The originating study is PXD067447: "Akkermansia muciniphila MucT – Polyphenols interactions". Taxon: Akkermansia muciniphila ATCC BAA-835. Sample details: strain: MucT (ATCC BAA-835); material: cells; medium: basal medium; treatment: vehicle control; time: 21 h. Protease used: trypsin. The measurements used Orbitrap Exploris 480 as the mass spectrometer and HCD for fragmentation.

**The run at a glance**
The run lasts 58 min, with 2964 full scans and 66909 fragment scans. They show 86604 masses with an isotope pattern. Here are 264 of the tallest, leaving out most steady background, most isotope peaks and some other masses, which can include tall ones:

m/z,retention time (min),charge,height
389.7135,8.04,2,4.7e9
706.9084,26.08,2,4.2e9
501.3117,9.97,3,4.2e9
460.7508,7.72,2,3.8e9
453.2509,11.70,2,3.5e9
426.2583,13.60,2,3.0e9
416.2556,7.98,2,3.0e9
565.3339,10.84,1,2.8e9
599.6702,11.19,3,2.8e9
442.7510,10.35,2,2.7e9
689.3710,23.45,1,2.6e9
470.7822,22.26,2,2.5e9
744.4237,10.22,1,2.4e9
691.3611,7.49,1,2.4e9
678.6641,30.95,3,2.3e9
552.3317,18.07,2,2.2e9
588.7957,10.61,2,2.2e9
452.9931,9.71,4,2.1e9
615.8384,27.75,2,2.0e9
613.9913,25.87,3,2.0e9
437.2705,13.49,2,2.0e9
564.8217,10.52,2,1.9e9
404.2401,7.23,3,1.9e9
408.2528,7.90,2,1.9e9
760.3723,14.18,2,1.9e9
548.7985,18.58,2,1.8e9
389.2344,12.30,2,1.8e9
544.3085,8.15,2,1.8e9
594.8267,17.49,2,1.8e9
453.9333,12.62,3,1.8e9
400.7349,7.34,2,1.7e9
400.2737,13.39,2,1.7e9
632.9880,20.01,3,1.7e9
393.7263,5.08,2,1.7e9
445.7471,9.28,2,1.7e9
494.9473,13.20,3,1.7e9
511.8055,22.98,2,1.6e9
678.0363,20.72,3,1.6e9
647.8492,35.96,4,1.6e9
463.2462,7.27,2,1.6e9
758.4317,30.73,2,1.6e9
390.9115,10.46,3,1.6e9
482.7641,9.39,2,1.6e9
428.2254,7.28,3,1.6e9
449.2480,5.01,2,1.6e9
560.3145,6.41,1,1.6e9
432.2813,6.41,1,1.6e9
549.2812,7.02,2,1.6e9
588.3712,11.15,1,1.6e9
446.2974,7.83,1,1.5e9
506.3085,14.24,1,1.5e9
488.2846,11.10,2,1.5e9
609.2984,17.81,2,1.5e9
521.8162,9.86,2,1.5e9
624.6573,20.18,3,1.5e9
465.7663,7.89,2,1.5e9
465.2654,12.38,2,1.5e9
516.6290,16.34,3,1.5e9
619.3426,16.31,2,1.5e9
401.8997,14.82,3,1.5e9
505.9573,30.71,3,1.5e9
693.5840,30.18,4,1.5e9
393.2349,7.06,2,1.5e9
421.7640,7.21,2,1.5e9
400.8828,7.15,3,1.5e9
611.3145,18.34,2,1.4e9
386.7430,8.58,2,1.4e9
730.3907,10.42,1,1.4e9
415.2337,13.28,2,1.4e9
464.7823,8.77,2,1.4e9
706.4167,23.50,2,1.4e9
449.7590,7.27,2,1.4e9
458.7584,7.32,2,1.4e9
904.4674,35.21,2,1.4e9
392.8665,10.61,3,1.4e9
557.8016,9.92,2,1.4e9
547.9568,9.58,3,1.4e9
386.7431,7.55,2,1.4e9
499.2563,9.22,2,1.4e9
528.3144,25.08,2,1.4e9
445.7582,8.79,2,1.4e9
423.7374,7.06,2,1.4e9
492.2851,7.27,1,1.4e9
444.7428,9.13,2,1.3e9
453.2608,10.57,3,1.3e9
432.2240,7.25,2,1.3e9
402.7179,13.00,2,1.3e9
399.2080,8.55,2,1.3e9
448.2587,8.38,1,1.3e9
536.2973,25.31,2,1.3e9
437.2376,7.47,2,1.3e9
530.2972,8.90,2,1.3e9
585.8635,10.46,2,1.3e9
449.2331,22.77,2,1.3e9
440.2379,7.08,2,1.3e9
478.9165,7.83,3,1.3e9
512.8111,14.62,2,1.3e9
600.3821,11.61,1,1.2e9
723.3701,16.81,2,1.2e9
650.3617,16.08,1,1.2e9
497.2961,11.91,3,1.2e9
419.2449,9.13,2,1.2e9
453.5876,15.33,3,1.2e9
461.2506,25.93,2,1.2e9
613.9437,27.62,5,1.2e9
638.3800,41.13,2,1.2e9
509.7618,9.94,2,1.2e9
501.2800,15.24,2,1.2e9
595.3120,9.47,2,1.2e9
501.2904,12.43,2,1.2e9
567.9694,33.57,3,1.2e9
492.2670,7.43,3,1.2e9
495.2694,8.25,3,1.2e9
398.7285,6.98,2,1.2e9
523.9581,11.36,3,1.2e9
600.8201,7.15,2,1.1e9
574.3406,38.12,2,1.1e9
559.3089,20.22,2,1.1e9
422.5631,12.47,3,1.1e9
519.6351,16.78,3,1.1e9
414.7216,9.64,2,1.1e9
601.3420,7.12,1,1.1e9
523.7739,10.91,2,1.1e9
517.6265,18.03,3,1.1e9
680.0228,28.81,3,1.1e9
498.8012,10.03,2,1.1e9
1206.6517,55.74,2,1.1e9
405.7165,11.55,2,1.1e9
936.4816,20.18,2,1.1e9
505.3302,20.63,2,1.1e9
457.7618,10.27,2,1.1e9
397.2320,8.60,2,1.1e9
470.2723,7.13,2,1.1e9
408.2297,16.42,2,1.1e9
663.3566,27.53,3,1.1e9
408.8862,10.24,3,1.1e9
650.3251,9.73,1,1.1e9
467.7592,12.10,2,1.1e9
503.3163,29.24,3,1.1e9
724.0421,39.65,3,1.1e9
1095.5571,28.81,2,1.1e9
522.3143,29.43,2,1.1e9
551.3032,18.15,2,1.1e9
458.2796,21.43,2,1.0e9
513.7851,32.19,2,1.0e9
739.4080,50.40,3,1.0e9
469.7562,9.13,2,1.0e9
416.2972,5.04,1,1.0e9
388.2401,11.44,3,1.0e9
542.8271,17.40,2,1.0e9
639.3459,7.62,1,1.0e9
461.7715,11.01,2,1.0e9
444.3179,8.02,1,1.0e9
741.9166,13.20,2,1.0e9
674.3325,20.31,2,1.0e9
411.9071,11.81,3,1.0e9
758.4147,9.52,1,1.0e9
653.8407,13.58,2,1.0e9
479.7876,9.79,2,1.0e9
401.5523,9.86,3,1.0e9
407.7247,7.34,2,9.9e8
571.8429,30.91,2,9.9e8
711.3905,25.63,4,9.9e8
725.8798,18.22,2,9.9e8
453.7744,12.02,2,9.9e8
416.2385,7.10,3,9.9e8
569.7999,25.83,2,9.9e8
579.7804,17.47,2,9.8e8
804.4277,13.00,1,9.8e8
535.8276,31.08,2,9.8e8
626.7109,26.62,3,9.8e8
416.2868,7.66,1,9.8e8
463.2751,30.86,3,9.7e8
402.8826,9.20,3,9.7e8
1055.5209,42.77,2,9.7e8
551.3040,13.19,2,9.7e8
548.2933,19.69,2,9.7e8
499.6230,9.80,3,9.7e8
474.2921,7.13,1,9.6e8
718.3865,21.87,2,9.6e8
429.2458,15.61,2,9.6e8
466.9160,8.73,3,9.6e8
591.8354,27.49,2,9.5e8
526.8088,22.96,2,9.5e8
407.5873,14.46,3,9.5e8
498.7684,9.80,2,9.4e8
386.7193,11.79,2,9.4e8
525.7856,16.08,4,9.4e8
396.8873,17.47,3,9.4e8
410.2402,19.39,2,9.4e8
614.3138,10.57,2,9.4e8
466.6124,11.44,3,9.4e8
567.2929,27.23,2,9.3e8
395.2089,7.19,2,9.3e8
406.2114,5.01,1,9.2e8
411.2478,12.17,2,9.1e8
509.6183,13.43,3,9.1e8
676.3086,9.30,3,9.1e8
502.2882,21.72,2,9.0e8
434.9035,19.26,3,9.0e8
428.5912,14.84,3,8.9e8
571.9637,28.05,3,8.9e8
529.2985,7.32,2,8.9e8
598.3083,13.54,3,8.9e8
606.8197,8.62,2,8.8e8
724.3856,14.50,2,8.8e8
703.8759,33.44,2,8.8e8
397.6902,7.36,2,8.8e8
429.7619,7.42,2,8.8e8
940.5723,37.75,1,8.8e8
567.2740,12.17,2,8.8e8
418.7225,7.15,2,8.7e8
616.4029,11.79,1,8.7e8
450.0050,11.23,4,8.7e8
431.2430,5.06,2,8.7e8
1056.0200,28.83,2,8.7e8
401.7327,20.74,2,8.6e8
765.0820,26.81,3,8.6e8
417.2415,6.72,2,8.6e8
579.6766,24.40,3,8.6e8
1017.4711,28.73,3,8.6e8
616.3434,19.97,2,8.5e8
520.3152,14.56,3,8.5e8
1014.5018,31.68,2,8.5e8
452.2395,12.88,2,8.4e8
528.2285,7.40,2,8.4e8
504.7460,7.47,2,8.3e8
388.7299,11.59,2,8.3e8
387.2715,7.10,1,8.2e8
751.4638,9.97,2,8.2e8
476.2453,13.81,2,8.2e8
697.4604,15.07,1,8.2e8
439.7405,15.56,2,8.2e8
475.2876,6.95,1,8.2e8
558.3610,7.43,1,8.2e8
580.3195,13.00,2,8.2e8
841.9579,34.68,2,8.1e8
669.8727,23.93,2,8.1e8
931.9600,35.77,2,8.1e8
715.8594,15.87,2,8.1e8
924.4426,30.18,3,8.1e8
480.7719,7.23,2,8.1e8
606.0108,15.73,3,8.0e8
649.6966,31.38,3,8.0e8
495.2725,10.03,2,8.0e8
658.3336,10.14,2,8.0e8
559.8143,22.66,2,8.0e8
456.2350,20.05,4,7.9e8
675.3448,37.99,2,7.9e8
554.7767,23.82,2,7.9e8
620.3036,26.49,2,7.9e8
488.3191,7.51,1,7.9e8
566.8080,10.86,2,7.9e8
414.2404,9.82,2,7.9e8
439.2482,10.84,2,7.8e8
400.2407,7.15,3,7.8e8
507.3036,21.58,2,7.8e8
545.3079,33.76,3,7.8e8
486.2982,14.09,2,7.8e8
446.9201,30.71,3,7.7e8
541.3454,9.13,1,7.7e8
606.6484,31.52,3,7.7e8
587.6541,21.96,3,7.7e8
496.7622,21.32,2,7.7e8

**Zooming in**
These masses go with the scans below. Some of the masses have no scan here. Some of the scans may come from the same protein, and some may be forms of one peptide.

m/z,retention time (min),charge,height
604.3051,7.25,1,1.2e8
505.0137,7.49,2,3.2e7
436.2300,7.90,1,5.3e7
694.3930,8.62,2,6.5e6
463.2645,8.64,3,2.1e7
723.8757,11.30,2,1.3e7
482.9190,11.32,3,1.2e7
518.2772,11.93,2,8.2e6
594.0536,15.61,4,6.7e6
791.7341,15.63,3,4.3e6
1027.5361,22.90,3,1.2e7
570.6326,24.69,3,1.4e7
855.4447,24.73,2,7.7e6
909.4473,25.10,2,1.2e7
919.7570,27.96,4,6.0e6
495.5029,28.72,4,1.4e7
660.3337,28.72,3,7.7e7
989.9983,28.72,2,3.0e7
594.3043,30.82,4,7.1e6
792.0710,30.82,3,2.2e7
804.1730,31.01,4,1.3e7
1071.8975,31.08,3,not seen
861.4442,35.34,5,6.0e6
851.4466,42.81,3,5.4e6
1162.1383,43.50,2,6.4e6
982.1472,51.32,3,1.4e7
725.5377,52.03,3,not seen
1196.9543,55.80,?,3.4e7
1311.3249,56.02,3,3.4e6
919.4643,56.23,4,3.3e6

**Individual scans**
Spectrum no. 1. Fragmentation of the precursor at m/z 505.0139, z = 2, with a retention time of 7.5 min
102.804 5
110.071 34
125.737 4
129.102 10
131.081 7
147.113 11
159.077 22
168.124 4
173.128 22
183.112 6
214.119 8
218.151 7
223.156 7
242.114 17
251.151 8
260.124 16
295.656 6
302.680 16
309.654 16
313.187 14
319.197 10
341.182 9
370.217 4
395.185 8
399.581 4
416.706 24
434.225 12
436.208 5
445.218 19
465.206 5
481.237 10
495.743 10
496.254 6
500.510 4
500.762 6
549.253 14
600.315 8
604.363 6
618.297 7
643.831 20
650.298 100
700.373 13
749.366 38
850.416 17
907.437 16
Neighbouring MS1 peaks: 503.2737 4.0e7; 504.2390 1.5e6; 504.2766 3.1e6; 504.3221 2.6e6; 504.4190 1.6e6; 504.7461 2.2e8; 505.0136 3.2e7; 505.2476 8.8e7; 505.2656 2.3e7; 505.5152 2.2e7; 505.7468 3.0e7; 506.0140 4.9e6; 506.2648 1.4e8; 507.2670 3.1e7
Candidate peptides: none found
Some peaks fit a peptide that may have been co-isolated: TGTVTDDTAK/2 at m/z 504.75, with y1+ 147.113, b2+ 159.077, y2+ 218.151, b3+ 260.124, y3+ 319.197, y4+ 434.225, y5+ 549.253, y6+ 650.298, y7+ 749.366, y8+ 850.416, y9+ 907.437

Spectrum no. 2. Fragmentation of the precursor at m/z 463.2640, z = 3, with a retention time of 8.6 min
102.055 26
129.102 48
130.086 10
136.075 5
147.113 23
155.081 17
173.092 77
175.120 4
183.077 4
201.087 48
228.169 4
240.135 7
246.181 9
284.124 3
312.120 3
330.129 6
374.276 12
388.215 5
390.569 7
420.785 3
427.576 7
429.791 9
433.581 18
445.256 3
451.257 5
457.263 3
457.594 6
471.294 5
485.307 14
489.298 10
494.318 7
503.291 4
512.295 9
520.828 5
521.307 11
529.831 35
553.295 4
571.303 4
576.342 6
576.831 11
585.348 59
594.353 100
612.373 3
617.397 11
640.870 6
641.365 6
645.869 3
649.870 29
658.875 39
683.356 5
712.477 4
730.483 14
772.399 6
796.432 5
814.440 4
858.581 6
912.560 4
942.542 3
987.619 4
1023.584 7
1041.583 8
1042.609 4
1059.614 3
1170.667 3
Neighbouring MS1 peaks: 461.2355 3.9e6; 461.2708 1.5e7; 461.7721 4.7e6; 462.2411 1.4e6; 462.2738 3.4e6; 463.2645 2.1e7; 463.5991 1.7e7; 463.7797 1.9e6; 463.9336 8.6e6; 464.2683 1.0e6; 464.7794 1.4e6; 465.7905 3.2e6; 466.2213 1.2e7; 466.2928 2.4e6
Candidate peptides:
1) AEEAEKLKDKVK - 99%
From: Peptidoglycan glycosyltransferase (Amuc_0514, B2UNY2)
Peak assignments:
102.055  E immonium
129.102  y1-H2O+
130.086  y1-NH3+
147.113  y1+
173.092  a2+
183.077  b2-H2O+
201.087  b2+
228.169  y2-H2O+
246.181  y2+
312.120  b3-H2O+
330.129  b3+
374.276  y3+
420.785  y7-H2O++
429.791  y7++
457.263  p-H2O+++
471.294  y4-H2O+
485.307  y8-H2O++
489.298  y4+
494.318  y8++
520.828  y9-H2O++
529.831  y9++
585.348  y10-H2O++
594.353  y10++
617.397  y5+
649.870  y11-H2O++
658.875  y11++
712.477  y6-H2O+
730.483  y6+
858.581  y7+
987.619  y8+
1170.667  y10-NH3+

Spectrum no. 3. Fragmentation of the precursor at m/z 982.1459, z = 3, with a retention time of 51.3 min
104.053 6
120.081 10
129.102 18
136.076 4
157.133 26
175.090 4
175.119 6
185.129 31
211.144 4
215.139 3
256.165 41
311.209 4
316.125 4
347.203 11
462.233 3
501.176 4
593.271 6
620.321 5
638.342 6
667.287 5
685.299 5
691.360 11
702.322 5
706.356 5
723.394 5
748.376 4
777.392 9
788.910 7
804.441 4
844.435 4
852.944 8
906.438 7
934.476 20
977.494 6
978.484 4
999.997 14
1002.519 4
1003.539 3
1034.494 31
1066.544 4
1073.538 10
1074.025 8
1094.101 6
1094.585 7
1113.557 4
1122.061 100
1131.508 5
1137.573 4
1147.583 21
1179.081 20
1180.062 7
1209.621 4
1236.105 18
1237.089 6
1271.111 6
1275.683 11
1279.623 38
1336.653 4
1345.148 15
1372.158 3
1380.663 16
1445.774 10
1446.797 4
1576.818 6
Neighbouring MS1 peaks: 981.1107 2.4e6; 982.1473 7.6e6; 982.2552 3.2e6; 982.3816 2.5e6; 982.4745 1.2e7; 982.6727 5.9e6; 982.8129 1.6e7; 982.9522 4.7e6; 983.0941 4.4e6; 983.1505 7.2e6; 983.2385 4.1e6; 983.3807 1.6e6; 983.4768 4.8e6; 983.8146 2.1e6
Candidate peptides:
1) ALAMSNNPFMYQMGLKLGAEALMDTAR - 99%
From: Peptidoglycan glycosyltransferase (Amuc_0514, B2UNY2)
Peak assignments:
104.053  M immonium
120.081  F immonium
136.076  Y immonium
157.133  a2+
175.119  y1+
185.129  b2+
256.165  b3+
316.125  internal SNN
347.203  y3+
462.233  y4+
593.271  y5+
638.342  y12++
685.299  b7-NH3+
702.322  b7+
706.356  y6+
723.394  y14++
777.392  y7+
788.910  y15++
844.435  y16-NH3++
852.944  y16++
906.438  y8+
934.476  y17++
999.997  y18++
1034.494  y10+
1073.538  y19++
1113.557  y20-NH3++
1122.061  y20++
1147.583  y11+
1179.081  y21++
1236.105  y22++
1271.111  y23-NH3++
1275.683  y12+
1279.623  y23++
1345.148  y24++
1372.158  y25-NH3++
1380.663  y25++
1445.774  y14+
1576.818  y15+

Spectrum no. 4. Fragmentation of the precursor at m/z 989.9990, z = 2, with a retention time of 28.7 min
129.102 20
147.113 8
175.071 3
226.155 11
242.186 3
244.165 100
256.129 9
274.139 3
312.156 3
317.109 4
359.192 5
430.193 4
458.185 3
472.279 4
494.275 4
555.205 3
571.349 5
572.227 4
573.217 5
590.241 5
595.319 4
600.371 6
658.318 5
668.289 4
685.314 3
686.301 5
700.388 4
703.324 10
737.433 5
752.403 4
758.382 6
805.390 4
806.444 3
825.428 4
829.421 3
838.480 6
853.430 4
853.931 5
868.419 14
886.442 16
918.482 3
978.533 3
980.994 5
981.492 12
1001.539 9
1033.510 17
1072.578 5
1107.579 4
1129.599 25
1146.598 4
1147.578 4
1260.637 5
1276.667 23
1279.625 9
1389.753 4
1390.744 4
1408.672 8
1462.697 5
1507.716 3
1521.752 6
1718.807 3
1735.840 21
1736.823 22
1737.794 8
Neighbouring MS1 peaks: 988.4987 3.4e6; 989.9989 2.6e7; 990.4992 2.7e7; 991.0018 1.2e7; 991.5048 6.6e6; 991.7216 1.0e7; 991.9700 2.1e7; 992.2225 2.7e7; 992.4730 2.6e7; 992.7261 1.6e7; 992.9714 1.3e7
Candidate peptides:
1) SSVSDNLFGAYTHKLDPK - 99%
From: Transcriptional regulator MraZ (mraZ, B2UPK9)
Peak assignments:
129.102  y1-H2O+
147.113  y1+
175.071  b2+
226.155  y2-H2O+
242.186  internal KL
244.165  y2+
256.129  b3-H2O+
274.139  b3+
317.109  internal SDN
359.192  y3+
430.193  internal SDNL
458.185  b5-H2O+
472.279  y4+
494.275  internal HKLD
572.227  b6-H2O+
573.217  b6-NH3+
590.241  b6+
600.371  y5+
685.314  b7-H2O+
686.301  b7-NH3+
703.324  b7+
737.433  y6+
752.403  y13++
838.480  y7+
853.430  y15++
853.931  y15++ iso1
868.419  b16++
980.994  p-H2O++
981.492  p-NH3++
1001.539  y8+
1072.578  y9+
1129.599  y10+
1276.667  y11+
1389.753  y12+
1507.716  b14+
1718.807  b16-NH3+
1735.840  b16+

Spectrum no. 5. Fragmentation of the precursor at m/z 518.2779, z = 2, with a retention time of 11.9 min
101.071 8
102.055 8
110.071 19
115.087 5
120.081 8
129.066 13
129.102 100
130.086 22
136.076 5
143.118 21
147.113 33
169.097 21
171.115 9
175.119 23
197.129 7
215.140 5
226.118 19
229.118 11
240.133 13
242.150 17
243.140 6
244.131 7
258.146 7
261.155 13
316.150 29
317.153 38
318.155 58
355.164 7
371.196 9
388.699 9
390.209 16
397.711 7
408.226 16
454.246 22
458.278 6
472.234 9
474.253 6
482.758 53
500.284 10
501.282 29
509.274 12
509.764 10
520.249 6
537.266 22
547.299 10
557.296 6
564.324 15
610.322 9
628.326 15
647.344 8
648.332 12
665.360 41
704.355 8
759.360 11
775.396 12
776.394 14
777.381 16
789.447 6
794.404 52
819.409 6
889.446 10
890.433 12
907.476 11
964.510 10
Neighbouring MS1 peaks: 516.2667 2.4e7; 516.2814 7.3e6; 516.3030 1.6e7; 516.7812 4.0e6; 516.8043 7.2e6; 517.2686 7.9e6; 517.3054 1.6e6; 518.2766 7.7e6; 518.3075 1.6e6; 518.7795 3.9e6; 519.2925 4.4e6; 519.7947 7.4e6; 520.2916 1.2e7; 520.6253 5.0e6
Candidate peptides:
1) AGLEKEFNK - 99%
From: Peptidoglycan glycosyltransferase (Amuc_0514, B2UNY2)
Peak assignments:
101.071  a2+
102.055  E immonium
120.081  F immonium
129.066  b2+
129.102  y1-H2O+
130.086  y1-NH3+
147.113  y1+
240.133  internal EK-H2O
242.150  b3+
244.131  y2-NH3+
258.146  internal EK
261.155  y2+
371.196  b4+
388.699  y6-H2O++
397.711  y6++
408.226  y3+
454.246  y7++
482.758  y8++
509.274  p-H2O++
509.764  p-NH3++
537.266  y4+
610.322  b6-H2O+
628.326  b6+
647.344  y5-H2O+
648.332  y5-NH3+
665.360  y5+
775.396  b7+
776.394  y6-H2O+
777.381  y6-NH3+
794.404  y6+
889.446  b8+
907.476  y7+
964.510  y8+

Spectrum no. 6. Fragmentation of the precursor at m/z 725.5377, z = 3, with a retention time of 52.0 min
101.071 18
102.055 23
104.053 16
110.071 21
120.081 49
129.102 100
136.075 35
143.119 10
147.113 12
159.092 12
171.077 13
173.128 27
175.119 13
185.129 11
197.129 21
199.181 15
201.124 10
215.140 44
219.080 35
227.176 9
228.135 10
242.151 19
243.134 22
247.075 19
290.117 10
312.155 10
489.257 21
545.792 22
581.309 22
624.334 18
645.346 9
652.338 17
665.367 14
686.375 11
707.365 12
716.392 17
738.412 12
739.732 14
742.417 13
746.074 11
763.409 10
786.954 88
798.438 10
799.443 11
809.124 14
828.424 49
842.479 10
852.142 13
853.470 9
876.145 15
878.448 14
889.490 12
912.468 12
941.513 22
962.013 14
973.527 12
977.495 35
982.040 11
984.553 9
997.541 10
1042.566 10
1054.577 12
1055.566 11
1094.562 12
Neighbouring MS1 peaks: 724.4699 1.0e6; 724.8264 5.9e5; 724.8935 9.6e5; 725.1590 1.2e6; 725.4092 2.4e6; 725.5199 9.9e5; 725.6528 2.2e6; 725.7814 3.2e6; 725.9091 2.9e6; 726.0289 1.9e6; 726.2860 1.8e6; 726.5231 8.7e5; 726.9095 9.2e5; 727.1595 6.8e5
Candidate peptides: unidentified

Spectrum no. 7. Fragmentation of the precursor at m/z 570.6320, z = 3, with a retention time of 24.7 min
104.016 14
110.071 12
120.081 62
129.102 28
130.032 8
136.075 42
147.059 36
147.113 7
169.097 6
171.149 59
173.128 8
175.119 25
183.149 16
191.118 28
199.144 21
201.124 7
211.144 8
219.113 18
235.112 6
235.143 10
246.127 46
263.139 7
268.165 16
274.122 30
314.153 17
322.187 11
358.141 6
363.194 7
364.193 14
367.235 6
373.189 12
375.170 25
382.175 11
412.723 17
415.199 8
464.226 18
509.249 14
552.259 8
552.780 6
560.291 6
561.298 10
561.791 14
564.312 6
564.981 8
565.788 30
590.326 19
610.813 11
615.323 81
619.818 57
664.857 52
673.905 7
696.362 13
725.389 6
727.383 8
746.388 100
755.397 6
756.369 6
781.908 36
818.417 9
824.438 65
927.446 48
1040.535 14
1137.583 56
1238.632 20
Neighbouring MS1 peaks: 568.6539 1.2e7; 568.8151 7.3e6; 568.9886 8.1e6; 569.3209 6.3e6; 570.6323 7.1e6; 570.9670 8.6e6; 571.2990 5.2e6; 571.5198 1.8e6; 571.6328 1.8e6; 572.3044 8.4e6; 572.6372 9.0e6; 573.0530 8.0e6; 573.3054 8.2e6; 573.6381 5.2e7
Candidate peptides:
1) FAYVVLYEGRAHER - 99%
From: Peptidoglycan glycosyltransferase (Amuc_0514, B2UNY2)
Peak assignments:
110.071  H immonium
120.081  F immonium
136.075  Y immonium
175.119  y1+
191.118  a2+
219.113  b2+
363.194  y6++
382.175  b3+
509.249  y8++
565.788  y9++
615.323  y10++
664.857  y11++
746.388  y12++
781.908  y13++

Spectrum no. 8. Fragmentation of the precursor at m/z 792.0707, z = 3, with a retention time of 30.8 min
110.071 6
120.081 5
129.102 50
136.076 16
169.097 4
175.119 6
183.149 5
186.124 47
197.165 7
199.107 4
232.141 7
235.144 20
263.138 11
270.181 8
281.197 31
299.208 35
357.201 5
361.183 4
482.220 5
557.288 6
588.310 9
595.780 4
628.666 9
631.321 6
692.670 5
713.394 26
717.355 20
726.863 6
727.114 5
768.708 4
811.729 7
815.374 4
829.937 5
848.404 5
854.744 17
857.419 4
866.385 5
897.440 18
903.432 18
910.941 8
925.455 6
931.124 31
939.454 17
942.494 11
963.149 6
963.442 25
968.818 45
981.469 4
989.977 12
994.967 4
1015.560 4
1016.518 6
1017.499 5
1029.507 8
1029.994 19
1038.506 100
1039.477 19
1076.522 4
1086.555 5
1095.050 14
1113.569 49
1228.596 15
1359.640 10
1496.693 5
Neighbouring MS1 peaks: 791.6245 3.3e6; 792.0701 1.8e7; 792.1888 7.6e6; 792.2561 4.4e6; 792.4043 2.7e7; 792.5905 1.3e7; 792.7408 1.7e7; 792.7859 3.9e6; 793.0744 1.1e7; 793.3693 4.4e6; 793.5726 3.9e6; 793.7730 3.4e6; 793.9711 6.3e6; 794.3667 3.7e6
Candidate peptides:
1) GKLPTGPINHMDPLWEQVEGR - 99%
From: Peptidoglycan glycosyltransferase (Amuc_0514, B2UNY2)
Peak assignments:
110.071  H immonium
169.097  b2-NH3+
175.119  y1+
186.124  b2+
199.107  internal PT
232.141  y2+
281.197  b3-H2O+
299.208  b3+
361.183  y3+
557.288  y9++
588.310  y5+
631.321  b12++
692.670  y18+++
717.355  y6+
903.432  y7+
910.941  y15++
939.454  y16++
981.469  y17-NH3++
989.977  y17++
1015.560  b10+
1016.518  y8+
1029.994  y18-NH3++
1038.506  y18++
1095.050  y19++
1113.569  y9+
1228.596  y10+
1359.640  y11+
1496.693  y12+

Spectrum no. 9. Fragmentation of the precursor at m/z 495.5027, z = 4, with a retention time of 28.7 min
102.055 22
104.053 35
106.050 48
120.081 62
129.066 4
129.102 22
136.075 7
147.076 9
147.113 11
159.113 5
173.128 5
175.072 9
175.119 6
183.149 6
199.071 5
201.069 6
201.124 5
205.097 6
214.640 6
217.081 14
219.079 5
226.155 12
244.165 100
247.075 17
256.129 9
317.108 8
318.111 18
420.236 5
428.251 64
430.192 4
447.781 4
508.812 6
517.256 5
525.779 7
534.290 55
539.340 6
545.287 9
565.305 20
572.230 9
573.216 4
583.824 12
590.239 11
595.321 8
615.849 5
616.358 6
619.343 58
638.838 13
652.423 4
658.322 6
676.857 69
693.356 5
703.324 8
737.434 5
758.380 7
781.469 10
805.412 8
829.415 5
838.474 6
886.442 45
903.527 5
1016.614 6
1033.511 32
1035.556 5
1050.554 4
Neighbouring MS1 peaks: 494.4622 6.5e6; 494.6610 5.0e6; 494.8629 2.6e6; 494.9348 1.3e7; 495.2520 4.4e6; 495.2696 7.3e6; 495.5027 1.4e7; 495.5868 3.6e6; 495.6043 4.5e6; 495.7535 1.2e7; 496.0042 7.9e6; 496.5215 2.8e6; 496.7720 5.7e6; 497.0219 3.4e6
The same neutral mass as scan 4, in a different charge state and at about the same time. Recurring here: that scan's b2+, b6+, b7+, y1+, y2+, y6+ and y7+.
Candidate peptides:
1) SSVSDNLFGAYTHKLDPK - 90%
From: Transcriptional regulator MraZ (mraZ, B2UPK9)
Peak assignments:
120.081  F immonium
129.102  y1-H2O+
136.075  Y immonium
147.076  a2+
147.113  y1+
175.072  b2+
226.155  y2-H2O+
244.165  y2+
256.129  b3-H2O+
317.108  internal SDN
430.192  internal SDNL
565.305  y10++
572.230  b6-H2O+
573.216  b6-NH3+
590.239  b6+
638.838  y11++
703.324  b7+
737.434  y6+
838.474  y7+

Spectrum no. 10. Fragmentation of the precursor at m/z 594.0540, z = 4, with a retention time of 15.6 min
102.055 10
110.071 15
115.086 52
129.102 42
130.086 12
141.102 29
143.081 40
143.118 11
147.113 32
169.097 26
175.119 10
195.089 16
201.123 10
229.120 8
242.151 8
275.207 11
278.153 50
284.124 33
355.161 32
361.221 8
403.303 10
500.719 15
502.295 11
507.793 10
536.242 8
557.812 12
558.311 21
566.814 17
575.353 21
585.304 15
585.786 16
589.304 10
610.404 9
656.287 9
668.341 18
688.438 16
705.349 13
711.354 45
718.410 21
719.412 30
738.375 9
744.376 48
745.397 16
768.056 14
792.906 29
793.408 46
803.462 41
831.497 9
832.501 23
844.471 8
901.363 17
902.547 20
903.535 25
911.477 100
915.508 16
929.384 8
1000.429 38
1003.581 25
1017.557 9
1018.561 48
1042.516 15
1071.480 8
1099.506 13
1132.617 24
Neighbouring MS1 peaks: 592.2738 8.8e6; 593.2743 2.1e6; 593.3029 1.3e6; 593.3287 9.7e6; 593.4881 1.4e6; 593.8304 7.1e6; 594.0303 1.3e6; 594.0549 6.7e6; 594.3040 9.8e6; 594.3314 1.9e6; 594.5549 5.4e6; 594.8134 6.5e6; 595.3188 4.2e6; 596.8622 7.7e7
Candidate peptides:
1) AAVEQRGEDDAVETVDLGDKKK - 99%
From: Peptidoglycan glycosyltransferase (Amuc_0514, B2UNY2)
Peak assignments:
102.055  E immonium
115.086  a2+
129.102  y1-H2O+
130.086  y1-NH3+
143.081  b2+
147.113  y1+
242.151  b3+
275.207  y2+
403.303  y3+
502.295  y9++
536.242  b10++
557.812  y10-H2O++
566.814  y10++
575.353  y5+
668.341  y18+++
688.438  y6+
711.354  y19+++
744.376  y20+++
768.056  y21+++
803.462  y7+
1003.581  y9+
1071.480  b10+
1132.617  y10+

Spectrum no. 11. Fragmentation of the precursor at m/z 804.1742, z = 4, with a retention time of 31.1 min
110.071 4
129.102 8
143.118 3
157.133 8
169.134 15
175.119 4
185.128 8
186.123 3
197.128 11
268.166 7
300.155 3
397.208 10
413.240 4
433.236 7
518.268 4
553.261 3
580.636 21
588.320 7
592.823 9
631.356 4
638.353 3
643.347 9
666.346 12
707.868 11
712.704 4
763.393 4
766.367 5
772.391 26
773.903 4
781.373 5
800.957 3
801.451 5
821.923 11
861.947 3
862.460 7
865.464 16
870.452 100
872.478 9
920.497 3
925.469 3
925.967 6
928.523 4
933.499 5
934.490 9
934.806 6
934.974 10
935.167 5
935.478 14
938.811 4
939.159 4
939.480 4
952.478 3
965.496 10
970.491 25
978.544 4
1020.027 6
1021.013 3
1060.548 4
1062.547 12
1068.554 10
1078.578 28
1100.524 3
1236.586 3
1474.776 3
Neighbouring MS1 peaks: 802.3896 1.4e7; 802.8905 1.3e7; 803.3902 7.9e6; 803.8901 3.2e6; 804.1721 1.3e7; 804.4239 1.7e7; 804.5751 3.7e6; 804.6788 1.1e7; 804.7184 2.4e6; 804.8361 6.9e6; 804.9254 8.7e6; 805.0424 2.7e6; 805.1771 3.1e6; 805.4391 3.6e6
Candidate peptides:
1) AIIDPPKDDIPVAEPVEETPETAAAALRER - 90%
From: Peptidoglycan glycosyltransferase (Amuc_0514, B2UNY2)
Peak assignments:
157.133  a2+
169.134  internal PV-CO
175.119  y1+
185.128  b2+
197.128  internal PV
268.166  internal PVA
300.155  internal VAE
397.208  internal PVAE
413.240  b4+
553.261  internal PPKDD
580.636  y16+++
588.320  b11++
592.823  y11++
643.347  y12++
666.346  internal PPKDDI
707.868  y13++
712.704  y20+++
772.391  y14++
821.923  y15++
870.452  y16++
925.967  y17-H2O++
934.490  y26+++
934.974  y17++
935.478  y17++ iso1
965.496  b9+
970.491  y18++
1020.027  y19++
1068.554  y20++
1078.578  b10+
1474.776  b14+
Another precursor seems to contribute: AAGKNIGYLTDVHPKDAPGEKPSAPIADLILPHLGANTR/5 at m/z 804.44, with y5+ 518.268, y6+ 631.356, y8+ 865.464, y9+ 978.544

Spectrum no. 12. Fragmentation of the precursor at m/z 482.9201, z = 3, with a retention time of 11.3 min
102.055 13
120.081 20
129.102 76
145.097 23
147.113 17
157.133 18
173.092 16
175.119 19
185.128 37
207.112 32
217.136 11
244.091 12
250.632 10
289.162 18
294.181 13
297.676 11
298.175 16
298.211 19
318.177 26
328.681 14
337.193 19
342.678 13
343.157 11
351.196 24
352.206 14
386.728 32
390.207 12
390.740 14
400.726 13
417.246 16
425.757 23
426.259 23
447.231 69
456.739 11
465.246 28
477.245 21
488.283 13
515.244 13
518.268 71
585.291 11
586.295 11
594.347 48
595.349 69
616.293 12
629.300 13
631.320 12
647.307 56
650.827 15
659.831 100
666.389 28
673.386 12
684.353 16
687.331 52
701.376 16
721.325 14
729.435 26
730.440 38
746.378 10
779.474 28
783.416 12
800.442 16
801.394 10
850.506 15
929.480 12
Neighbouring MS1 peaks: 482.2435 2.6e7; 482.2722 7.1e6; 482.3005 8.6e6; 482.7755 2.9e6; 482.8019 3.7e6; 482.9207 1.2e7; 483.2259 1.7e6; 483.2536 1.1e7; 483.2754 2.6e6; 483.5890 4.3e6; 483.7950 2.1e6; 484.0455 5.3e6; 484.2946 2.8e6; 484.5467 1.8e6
Candidate peptides:
1) KGMREVVEAGTGGR - 99%
From: Peptidoglycan glycosyltransferase (Amuc_0514, B2UNY2)
Peak assignments:
102.055  E immonium
175.119  y1+
250.632  y6-H2O++
289.162  y3+
342.678  b6-NH3++
351.196  b6++
390.207  y4+
400.726  b7++
447.231  y5+
456.739  b8-NH3++
465.246  b8++
477.245  p-NH3+++
518.268  y6+
629.300  y7-H2O+
631.320  y12++
647.307  y7+
650.827  y13-H2O++
659.831  y13++
673.386  a6+
684.353  b6-NH3+
701.376  b6+
746.378  y8+
783.416  b7-NH3+
800.442  b7+
929.480  b8+

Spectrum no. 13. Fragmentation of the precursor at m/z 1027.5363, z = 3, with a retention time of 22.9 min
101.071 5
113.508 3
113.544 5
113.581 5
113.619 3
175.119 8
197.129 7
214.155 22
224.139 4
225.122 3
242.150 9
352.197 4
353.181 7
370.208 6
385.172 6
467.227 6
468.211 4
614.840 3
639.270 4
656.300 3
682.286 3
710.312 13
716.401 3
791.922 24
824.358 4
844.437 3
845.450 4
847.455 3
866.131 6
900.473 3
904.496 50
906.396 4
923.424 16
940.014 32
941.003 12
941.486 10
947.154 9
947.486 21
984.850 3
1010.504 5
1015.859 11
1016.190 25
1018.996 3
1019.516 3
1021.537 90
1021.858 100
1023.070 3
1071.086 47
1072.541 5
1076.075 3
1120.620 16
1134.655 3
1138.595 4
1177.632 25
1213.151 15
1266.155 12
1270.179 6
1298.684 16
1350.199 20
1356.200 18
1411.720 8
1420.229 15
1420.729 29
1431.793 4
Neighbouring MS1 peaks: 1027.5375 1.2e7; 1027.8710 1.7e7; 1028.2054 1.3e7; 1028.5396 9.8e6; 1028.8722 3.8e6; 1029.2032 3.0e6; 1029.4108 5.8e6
Candidate peptides:
1) QIQDGNANVVYAPKPQEVQRPLPAYER - 99%
From: Peptidoglycan glycosyltransferase (Amuc_0514, B2UNY2)
Peak assignments:
101.071  a1+
175.119  y1+
214.155  a2+
224.139  b2-H2O+
225.122  b2-NH3+
242.150  b2+
352.197  b3-H2O+
353.181  b3-NH3+
370.208  b3+
467.227  y3+
468.211  b4-NH3+
614.840  y10++
639.270  b6-NH3+
656.300  b6+
710.312  b7-NH3+
791.922  y13++
824.358  b8-NH3+
845.450  y7+
847.455  y14-NH3++
904.496  y15++
923.424  b9-NH3+
940.014  y16++
947.154  y25+++
947.486  y25+++ iso1
984.850  y26+++
1021.537  y17++
1021.858  p-NH3+++
1071.086  y18++
1120.620  y19++
1177.632  y20++
1213.151  y21++
1270.179  y22++
1298.684  y23++
1356.200  y24++
1411.720  y25-NH3++
1420.229  y25++
1420.729  y25++ iso1

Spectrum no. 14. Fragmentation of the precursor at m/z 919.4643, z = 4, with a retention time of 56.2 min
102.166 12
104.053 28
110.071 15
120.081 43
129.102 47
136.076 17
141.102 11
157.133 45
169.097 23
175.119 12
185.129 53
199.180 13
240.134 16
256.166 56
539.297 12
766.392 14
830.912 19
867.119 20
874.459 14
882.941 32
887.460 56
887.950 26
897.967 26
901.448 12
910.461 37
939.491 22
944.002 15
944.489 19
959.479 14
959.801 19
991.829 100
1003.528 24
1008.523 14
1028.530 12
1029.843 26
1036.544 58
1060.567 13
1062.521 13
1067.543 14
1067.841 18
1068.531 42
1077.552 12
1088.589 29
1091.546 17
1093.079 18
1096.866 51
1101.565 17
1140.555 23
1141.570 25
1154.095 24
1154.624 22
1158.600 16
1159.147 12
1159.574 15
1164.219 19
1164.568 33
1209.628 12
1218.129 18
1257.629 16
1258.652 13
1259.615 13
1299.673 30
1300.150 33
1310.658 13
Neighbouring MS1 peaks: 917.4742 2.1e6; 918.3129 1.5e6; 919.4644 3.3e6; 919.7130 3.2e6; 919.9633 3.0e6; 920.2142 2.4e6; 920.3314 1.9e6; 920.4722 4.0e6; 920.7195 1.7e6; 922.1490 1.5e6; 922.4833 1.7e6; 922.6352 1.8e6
Compared with scan 3, the neutral mass is about 730.41 Da heavier. Shared peaks include scan 3's b2+, b3+ and y1+. Moved by the same mass, divided by the ion's charge: scan 3's y12++ to 1003.528 (y19++ here), y14++ to 1088.589 (y21++ here), y15++ to 1154.095 (y22++ here), y16++ to 1218.129 (y23++ here), y17++ to 1299.673 (y24++ here).
Candidate peptides:
1) ALAMSNNPFMYQMGLKLGAEALMDTARAFGLGER - 90%
From: Peptidoglycan glycosyltransferase (Amuc_0514, B2UNY2)
Peak assignments:
104.053  M immonium
120.081  F immonium
136.076  Y immonium
157.133  a2+
175.119  y1+
185.129  b2+
256.166  b3+
539.297  y10++
882.941  y17++
910.461  y25+++
939.491  y18++
959.479  y26+++
991.829  y27+++
1003.528  y19++
1029.843  y28+++
1060.567  y10-NH3+
1067.841  b30+++
1088.589  y21++
1096.866  y30+++
1140.555  y31+++
1154.095  y22++
1164.219  y32+++
1209.628  y23-NH3++
1218.129  y23++
1299.673  y24++

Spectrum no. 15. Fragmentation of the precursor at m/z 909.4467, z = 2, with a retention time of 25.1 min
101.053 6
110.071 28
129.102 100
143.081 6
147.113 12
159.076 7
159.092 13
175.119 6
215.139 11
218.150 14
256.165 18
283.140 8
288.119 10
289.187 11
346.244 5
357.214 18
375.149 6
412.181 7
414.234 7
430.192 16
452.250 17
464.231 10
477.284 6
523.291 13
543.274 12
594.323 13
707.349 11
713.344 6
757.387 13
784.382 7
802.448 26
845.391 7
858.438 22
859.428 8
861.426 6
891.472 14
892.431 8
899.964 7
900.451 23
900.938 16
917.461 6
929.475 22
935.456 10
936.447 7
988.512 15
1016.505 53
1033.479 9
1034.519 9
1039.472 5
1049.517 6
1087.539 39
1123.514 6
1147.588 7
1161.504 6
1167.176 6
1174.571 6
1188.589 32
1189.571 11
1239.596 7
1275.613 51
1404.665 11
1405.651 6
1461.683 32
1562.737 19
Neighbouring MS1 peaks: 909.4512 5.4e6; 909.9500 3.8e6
Candidate peptides:
1) AAITGESTASATYAAYAAK - 99%
From: Rubrerythrin (Amuc_0865, B2UQG3)
Peak assignments:
129.102  y1-H2O+
143.081  b2+
147.113  y1+
159.076  internal TG
215.139  internal IT
218.150  y2+
256.165  b3+
288.119  internal TGE
289.187  y3+
357.214  b4+
375.149  internal TGES
414.234  b5+
452.250  y4+
523.291  y5+
543.274  b6+
594.323  y6+
713.344  b8-H2O+
757.387  y7+
784.382  b9-H2O+
858.438  y8+
900.451  p-H2O++
900.938  p-NH3++
929.475  y9+
1016.505  y10+
1087.539  y11+
1188.589  y12+
1275.613  y13+
1404.665  y14+
1461.683  y15+
1562.737  y16+

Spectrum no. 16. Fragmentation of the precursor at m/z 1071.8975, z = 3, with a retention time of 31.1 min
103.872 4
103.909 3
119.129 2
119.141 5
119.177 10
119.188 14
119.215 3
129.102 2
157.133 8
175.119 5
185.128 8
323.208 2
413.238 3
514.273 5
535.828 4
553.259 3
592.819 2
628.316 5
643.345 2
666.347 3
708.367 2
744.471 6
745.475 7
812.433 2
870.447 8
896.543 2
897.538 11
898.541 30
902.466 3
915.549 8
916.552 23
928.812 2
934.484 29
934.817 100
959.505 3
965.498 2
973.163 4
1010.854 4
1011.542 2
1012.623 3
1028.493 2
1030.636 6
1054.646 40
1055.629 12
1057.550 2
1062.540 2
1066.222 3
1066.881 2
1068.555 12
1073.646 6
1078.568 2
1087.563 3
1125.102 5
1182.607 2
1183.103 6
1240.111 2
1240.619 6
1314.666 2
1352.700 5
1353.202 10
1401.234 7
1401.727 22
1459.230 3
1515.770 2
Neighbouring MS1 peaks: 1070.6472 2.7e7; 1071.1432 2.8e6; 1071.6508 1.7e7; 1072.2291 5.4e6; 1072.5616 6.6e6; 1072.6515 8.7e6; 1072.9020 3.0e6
Same neutral mass as scan 11, in a different charge state and at about the same time. Shared peaks include scan 11's b4+, b9+, b10+, y1+, y11++, y12++, y16++ and y20++.
Candidate peptides:
1) AIIDPPKDDIPVAEPVEETPETAAAALRER - 90%
From: Peptidoglycan glycosyltransferase (Amuc_0514, B2UNY2)
Peak assignments:
157.133  a2+
175.119  y1+
185.128  b2+
413.238  b4+
592.819  y11++
643.345  y12++
870.447  y16++
965.498  b9+
1066.222  p-NH3+++
1068.555  y20++
1078.568  b10+
1125.102  y21++
1182.607  y22++
1183.103  y22++ iso1
1240.111  y23++
1240.619  y23++ iso1
1352.700  y25++
1353.202  y25++ iso1
1401.234  y26++

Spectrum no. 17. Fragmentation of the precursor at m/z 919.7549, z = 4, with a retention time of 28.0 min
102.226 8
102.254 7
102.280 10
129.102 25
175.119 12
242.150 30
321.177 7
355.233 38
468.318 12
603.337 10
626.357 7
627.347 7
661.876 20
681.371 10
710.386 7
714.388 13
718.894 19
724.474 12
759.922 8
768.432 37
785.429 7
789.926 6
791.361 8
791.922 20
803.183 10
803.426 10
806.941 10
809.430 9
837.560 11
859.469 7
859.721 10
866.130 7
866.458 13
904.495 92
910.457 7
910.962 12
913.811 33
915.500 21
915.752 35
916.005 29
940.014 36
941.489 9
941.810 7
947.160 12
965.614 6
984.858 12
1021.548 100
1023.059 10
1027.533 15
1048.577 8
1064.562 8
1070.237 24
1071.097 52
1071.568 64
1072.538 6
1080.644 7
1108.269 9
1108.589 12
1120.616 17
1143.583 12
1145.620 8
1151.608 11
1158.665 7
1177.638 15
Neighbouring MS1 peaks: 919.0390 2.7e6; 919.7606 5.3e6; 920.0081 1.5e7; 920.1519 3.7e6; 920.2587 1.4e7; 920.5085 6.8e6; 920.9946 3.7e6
Against scan 13, the neutral mass is about 595.40 Da heavier. Shared peaks include scan 13's y13++, y15++, y16++, y17++, y19++, y20++, y25+++ and y26+++. Shifted by that mass: that scan's b2+ to 837.560 (b7+ here), b3+ to 965.614 (b8+ here).
Candidate peptides:
1) LQLIKQIQDGNANVVYAPKPQEVQRPLPAYER - 99%
From: Peptidoglycan glycosyltransferase (Amuc_0514, B2UNY2)
Peak assignments:
175.119  y1+
242.150  b2+
355.233  b3+
468.318  b4+
603.337  y15+++
626.357  b11++
661.876  b12++
681.371  y17+++
710.386  b13-NH3++
714.388  y18+++
718.894  b13++
724.474  b6+
759.922  b14-NH3++
768.432  b14++
785.429  y20+++
791.922  y13++
837.560  b7+
859.469  y30++++
859.721  y30++++ iso1
866.130  y23+++
866.458  y23+++ iso1
904.495  y15++
915.500  p-NH3++++
915.752  p-NH3++++ iso1
916.005  p-NH3++++ iso2
940.014  y16++
947.160  y25+++
965.614  b8+
984.858  y26+++
1021.548  y17++
1027.533  y27+++
1070.237  y28+++
1080.644  b9+
1120.616  y19++
1145.620  y30+++
1177.638  y20++

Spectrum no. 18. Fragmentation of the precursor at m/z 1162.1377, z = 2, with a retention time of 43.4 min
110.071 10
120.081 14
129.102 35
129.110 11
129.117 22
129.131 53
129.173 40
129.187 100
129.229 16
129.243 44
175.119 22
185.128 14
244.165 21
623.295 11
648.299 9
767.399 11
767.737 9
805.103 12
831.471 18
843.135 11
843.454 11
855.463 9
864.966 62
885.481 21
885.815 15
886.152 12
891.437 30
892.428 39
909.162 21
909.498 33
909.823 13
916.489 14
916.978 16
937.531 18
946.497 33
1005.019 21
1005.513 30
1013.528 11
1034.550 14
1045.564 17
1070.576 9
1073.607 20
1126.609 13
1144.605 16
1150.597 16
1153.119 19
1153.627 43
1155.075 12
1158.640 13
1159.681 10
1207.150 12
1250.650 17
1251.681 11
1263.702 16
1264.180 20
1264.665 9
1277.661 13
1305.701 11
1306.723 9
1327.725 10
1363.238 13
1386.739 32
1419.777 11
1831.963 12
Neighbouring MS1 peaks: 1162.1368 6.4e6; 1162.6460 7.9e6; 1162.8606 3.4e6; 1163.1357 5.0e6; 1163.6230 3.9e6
Candidate peptides:
1) IAIPAEWRPSEGC[Propionamide]ALLLLSGR - 35%
From: Transcriptional regulator MraZ (mraZ, B2UPK9), if the peptide is right
Peak assignments:
175.119  y1+
185.128  b2+
864.966  y15++
937.531  b8+
1005.019  y18-NH3++
1005.513  y18-NH3++ iso1
1013.528  y18++
1073.607  y10+
1153.119  p-H2O++
1153.627  p-NH3++
1250.650  b11+
1386.739  y13+

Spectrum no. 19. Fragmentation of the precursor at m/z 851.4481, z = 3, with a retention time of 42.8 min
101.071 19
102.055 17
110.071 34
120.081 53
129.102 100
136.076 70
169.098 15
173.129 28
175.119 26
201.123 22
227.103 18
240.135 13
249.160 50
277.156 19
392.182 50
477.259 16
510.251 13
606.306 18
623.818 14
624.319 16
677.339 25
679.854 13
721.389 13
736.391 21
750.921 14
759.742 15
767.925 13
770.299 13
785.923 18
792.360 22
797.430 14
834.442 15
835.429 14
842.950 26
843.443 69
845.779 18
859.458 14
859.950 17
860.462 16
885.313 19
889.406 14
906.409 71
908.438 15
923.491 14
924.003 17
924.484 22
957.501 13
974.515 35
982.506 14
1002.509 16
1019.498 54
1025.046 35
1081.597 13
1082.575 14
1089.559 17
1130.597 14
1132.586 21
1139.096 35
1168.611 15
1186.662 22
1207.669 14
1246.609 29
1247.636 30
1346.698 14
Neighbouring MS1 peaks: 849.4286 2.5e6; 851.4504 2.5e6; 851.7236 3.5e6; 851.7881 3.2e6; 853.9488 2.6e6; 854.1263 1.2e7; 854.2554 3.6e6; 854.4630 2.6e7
Candidate peptides: none found

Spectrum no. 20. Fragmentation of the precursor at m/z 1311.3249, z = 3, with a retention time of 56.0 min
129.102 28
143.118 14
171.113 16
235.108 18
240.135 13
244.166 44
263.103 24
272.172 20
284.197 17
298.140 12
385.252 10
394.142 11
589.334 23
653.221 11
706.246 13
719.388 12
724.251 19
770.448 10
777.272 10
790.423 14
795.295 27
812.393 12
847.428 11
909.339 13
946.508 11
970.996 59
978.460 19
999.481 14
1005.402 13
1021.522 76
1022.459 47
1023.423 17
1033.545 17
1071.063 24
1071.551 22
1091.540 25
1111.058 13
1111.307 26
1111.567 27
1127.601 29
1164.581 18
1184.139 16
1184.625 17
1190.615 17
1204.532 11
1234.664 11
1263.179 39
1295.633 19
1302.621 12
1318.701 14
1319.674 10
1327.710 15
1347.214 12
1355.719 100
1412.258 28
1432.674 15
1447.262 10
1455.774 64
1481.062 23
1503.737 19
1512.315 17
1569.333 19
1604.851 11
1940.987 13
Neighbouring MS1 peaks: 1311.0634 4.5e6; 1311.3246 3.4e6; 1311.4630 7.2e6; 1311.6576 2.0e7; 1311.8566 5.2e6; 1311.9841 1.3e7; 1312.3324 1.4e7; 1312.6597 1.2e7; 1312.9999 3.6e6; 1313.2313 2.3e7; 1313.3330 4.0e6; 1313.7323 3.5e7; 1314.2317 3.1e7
Candidate peptides:
1) DFMSGDAANLSIGQGTLLVTPLQVAHMMSGVANGYLPR - 99%
From: Peptidoglycan glycosyltransferase (Amuc_0514, B2UNY2)
Peak assignments:
143.118  internal IG-CO
171.113  internal IG
235.108  a2+
263.103  b2+
272.172  y2+
385.252  y3+
394.142  b3+
653.221  b6+
706.246  b7-H2O+
719.388  y6+
724.251  b7+
790.423  y7+
795.295  b8+
909.339  b9+
946.508  y9+
970.996  y18++
1005.402  b10-NH3+
1021.522  y19++
1033.545  y10+
1071.063  y20++
1127.601  y21++
1164.581  y11+
1184.139  y22++
1204.532  b12-H2O+
1234.664  y23++
1263.179  y24++
1295.633  y12+
1318.701  y25-NH3++
1347.214  y26-NH3++
1355.719  y26++
1412.258  y27++
1432.674  y13+
1447.262  y28-NH3++
1455.774  y28++
1503.737  y14+
1512.315  y29++
1569.333  y30++
1604.851  y31++
1940.987  y18+

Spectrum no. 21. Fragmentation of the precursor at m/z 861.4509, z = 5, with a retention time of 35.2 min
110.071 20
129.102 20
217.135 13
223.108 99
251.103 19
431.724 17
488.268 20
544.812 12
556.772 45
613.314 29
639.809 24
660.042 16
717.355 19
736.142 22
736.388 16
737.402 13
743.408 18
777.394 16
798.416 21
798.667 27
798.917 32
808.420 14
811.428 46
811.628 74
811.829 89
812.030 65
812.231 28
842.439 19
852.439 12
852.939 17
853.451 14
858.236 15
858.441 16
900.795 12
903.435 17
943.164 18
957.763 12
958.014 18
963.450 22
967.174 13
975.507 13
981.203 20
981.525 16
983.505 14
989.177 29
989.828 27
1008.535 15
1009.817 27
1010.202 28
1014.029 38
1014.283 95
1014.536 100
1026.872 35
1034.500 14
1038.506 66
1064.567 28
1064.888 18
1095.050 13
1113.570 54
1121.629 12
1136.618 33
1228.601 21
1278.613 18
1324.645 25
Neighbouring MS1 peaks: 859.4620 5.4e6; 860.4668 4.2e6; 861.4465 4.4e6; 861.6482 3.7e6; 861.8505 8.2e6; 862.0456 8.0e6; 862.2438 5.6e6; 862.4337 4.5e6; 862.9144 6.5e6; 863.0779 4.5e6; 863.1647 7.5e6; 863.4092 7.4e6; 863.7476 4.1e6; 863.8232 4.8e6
Against scan 8, this peptide measures about 1929.03 Da heavier. The peaks in common include scan 8's y6+, y7+, y9+, y10+, y18++ and y19++.
Candidate peptides:
1) SYPEKEIAGHIIGYVGSKGKLPTGPINHMDPLWEQVEGR - 90%
From: Peptidoglycan glycosyltransferase (Amuc_0514, B2UNY2)
Peak assignments:
110.071  H immonium
223.108  a2+
251.103  b2+
556.772  b10++
613.314  b11++
717.355  y6+
743.408  b21+++
811.428  y37^5
811.628  y37^5 iso1
811.829  y37^5 iso2
812.030  y37^5 iso3
903.435  y7+
989.177  y27+++
1026.872  y28+++
1038.506  y18++
1064.567  y29+++
1095.050  y19++
1113.570  y9+
1228.601  y10+

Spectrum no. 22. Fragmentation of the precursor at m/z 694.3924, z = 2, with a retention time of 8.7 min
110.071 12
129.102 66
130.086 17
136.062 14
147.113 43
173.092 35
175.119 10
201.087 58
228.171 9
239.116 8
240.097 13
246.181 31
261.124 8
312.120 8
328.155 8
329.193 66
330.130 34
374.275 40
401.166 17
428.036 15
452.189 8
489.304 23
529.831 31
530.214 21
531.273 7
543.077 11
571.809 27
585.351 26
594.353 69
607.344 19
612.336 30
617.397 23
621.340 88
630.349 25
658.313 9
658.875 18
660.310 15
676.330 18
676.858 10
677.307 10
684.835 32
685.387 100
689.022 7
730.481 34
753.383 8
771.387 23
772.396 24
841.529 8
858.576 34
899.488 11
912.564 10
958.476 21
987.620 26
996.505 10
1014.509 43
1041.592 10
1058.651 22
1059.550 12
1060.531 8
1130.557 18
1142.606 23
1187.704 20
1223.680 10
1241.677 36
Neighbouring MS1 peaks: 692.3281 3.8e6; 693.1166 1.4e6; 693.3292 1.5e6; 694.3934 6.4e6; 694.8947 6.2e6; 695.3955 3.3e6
Same neutral mass as scan 2, at another charge and at about the same time. Recurring here: that scan's y4+, y5+, y6+, y7+, y8+, y9++, y10++ and y11++.
Candidate peptides:
1) AEEAEKLKDKVK - 99%
From: Peptidoglycan glycosyltransferase (Amuc_0514, B2UNY2)
Peak assignments:
129.102  y1-H2O+
130.086  y1-NH3+
147.113  y1+
173.092  a2+
201.087  b2+
228.171  y2-H2O+
246.181  y2+
312.120  b3-H2O+
330.130  b3+
374.275  y3+
401.166  b4+
489.304  y4+
529.831  y9++
530.214  b5+
571.809  b10++
585.351  y10-H2O++
594.353  y10++
612.336  b11-H2O++
617.397  y5+
621.340  b11++
658.875  y11++
685.387  p-H2O++
730.481  y6+
753.383  b7-H2O+
771.387  b7+
858.576  y7+
899.488  b8+
987.620  y8+
996.505  b9-H2O+
1014.509  b9+
1058.651  y9+
1142.606  b10+
1187.704  y10+
1241.677  b11+

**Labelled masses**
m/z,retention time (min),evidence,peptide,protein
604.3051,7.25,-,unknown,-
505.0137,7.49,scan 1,unknown,-
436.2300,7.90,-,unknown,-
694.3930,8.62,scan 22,AEEAEKLKDKVK,Peptidoglycan glycosyltransferase (B2UNY2)
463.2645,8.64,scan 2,AEEAEKLKDKVK,Peptidoglycan glycosyltransferase (B2UNY2)
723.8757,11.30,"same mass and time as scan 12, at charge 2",KGMREVVEAGTGGR,Peptidoglycan glycosyltransferase (B2UNY2)
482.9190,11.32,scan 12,KGMREVVEAGTGGR,Peptidoglycan glycosyltransferase (B2UNY2)
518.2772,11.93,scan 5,AGLEKEFNK,Peptidoglycan glycosyltransferase (B2UNY2)
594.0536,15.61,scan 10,AAVEQRGEDDAVETVDLGDKKK,Peptidoglycan glycosyltransferase (B2UNY2)
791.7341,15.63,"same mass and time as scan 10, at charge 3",AAVEQRGEDDAVETVDLGDKKK,Peptidoglycan glycosyltransferase (B2UNY2)
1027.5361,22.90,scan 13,QIQDGNANVVYAPKPQEVQRPLPAYER,Peptidoglycan glycosyltransferase (B2UNY2)
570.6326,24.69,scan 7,FAYVVLYEGRAHER,Peptidoglycan glycosyltransferase (B2UNY2)
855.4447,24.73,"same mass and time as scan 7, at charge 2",FAYVVLYEGRAHER,Peptidoglycan glycosyltransferase (B2UNY2)
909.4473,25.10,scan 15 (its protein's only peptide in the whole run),AAITGESTASATYAAYAAK,Rubrerythrin (B2UQG3) (rests on one peptide)
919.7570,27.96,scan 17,LQLIKQIQDGNANVVYAPKPQEVQRPLPAYER,Peptidoglycan glycosyltransferase (B2UNY2)
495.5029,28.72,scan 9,SSVSDNLFGAYTHKLDPK,mraZ
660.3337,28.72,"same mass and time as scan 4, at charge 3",SSVSDNLFGAYTHKLDPK,mraZ
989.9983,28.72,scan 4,SSVSDNLFGAYTHKLDPK,mraZ
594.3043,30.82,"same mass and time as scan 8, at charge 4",GKLPTGPINHMDPLWEQVEGR,Peptidoglycan glycosyltransferase (B2UNY2)
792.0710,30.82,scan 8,GKLPTGPINHMDPLWEQVEGR,Peptidoglycan glycosyltransferase (B2UNY2)
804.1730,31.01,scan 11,AIIDPPKDDIPVAEPVEETPETAAAALRER,Peptidoglycan glycosyltransferase (B2UNY2)
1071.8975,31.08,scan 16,AIIDPPKDDIPVAEPVEETPETAAAALRER,Peptidoglycan glycosyltransferase (B2UNY2)
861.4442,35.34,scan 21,SYPEKEIAGHIIGYVGSKGKLPTGPINHMDPLWEQVEGR,Peptidoglycan glycosyltransferase (B2UNY2)
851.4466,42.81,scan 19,unknown,-
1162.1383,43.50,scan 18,IAIPAEWRPSEGC[Propionamide]ALLLLSGR (only a guess),"mraZ, if the peptide is right"
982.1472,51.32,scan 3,ALAMSNNPFMYQMGLKLGAEALMDTAR,Peptidoglycan glycosyltransferase (B2UNY2)
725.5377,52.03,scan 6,unknown,-
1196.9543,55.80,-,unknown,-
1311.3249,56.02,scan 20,DFMSGDAANLSIGQGTLLVTPLQVAHMMSGVANGYLPR,Peptidoglycan glycosyltransferase (B2UNY2)
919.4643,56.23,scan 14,ALAMSNNPFMYQMGLKLGAEALMDTARAFGLGER,Peptidoglycan glycosyltransferase (B2UNY2)

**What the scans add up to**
- Scans 2, 3, 5, 7, 8, 10, 11, 12, 13, 14, 16, 17, 20, 21 and 22: 13 peptides of Peptidoglycan glycosyltransferase (Amuc_0514, B2UNY2). These scans cover residues 44-65, 214-225, 239-286, 453-486, 511-580, 587-600, 640-653 and 677-706 of its 822 residues.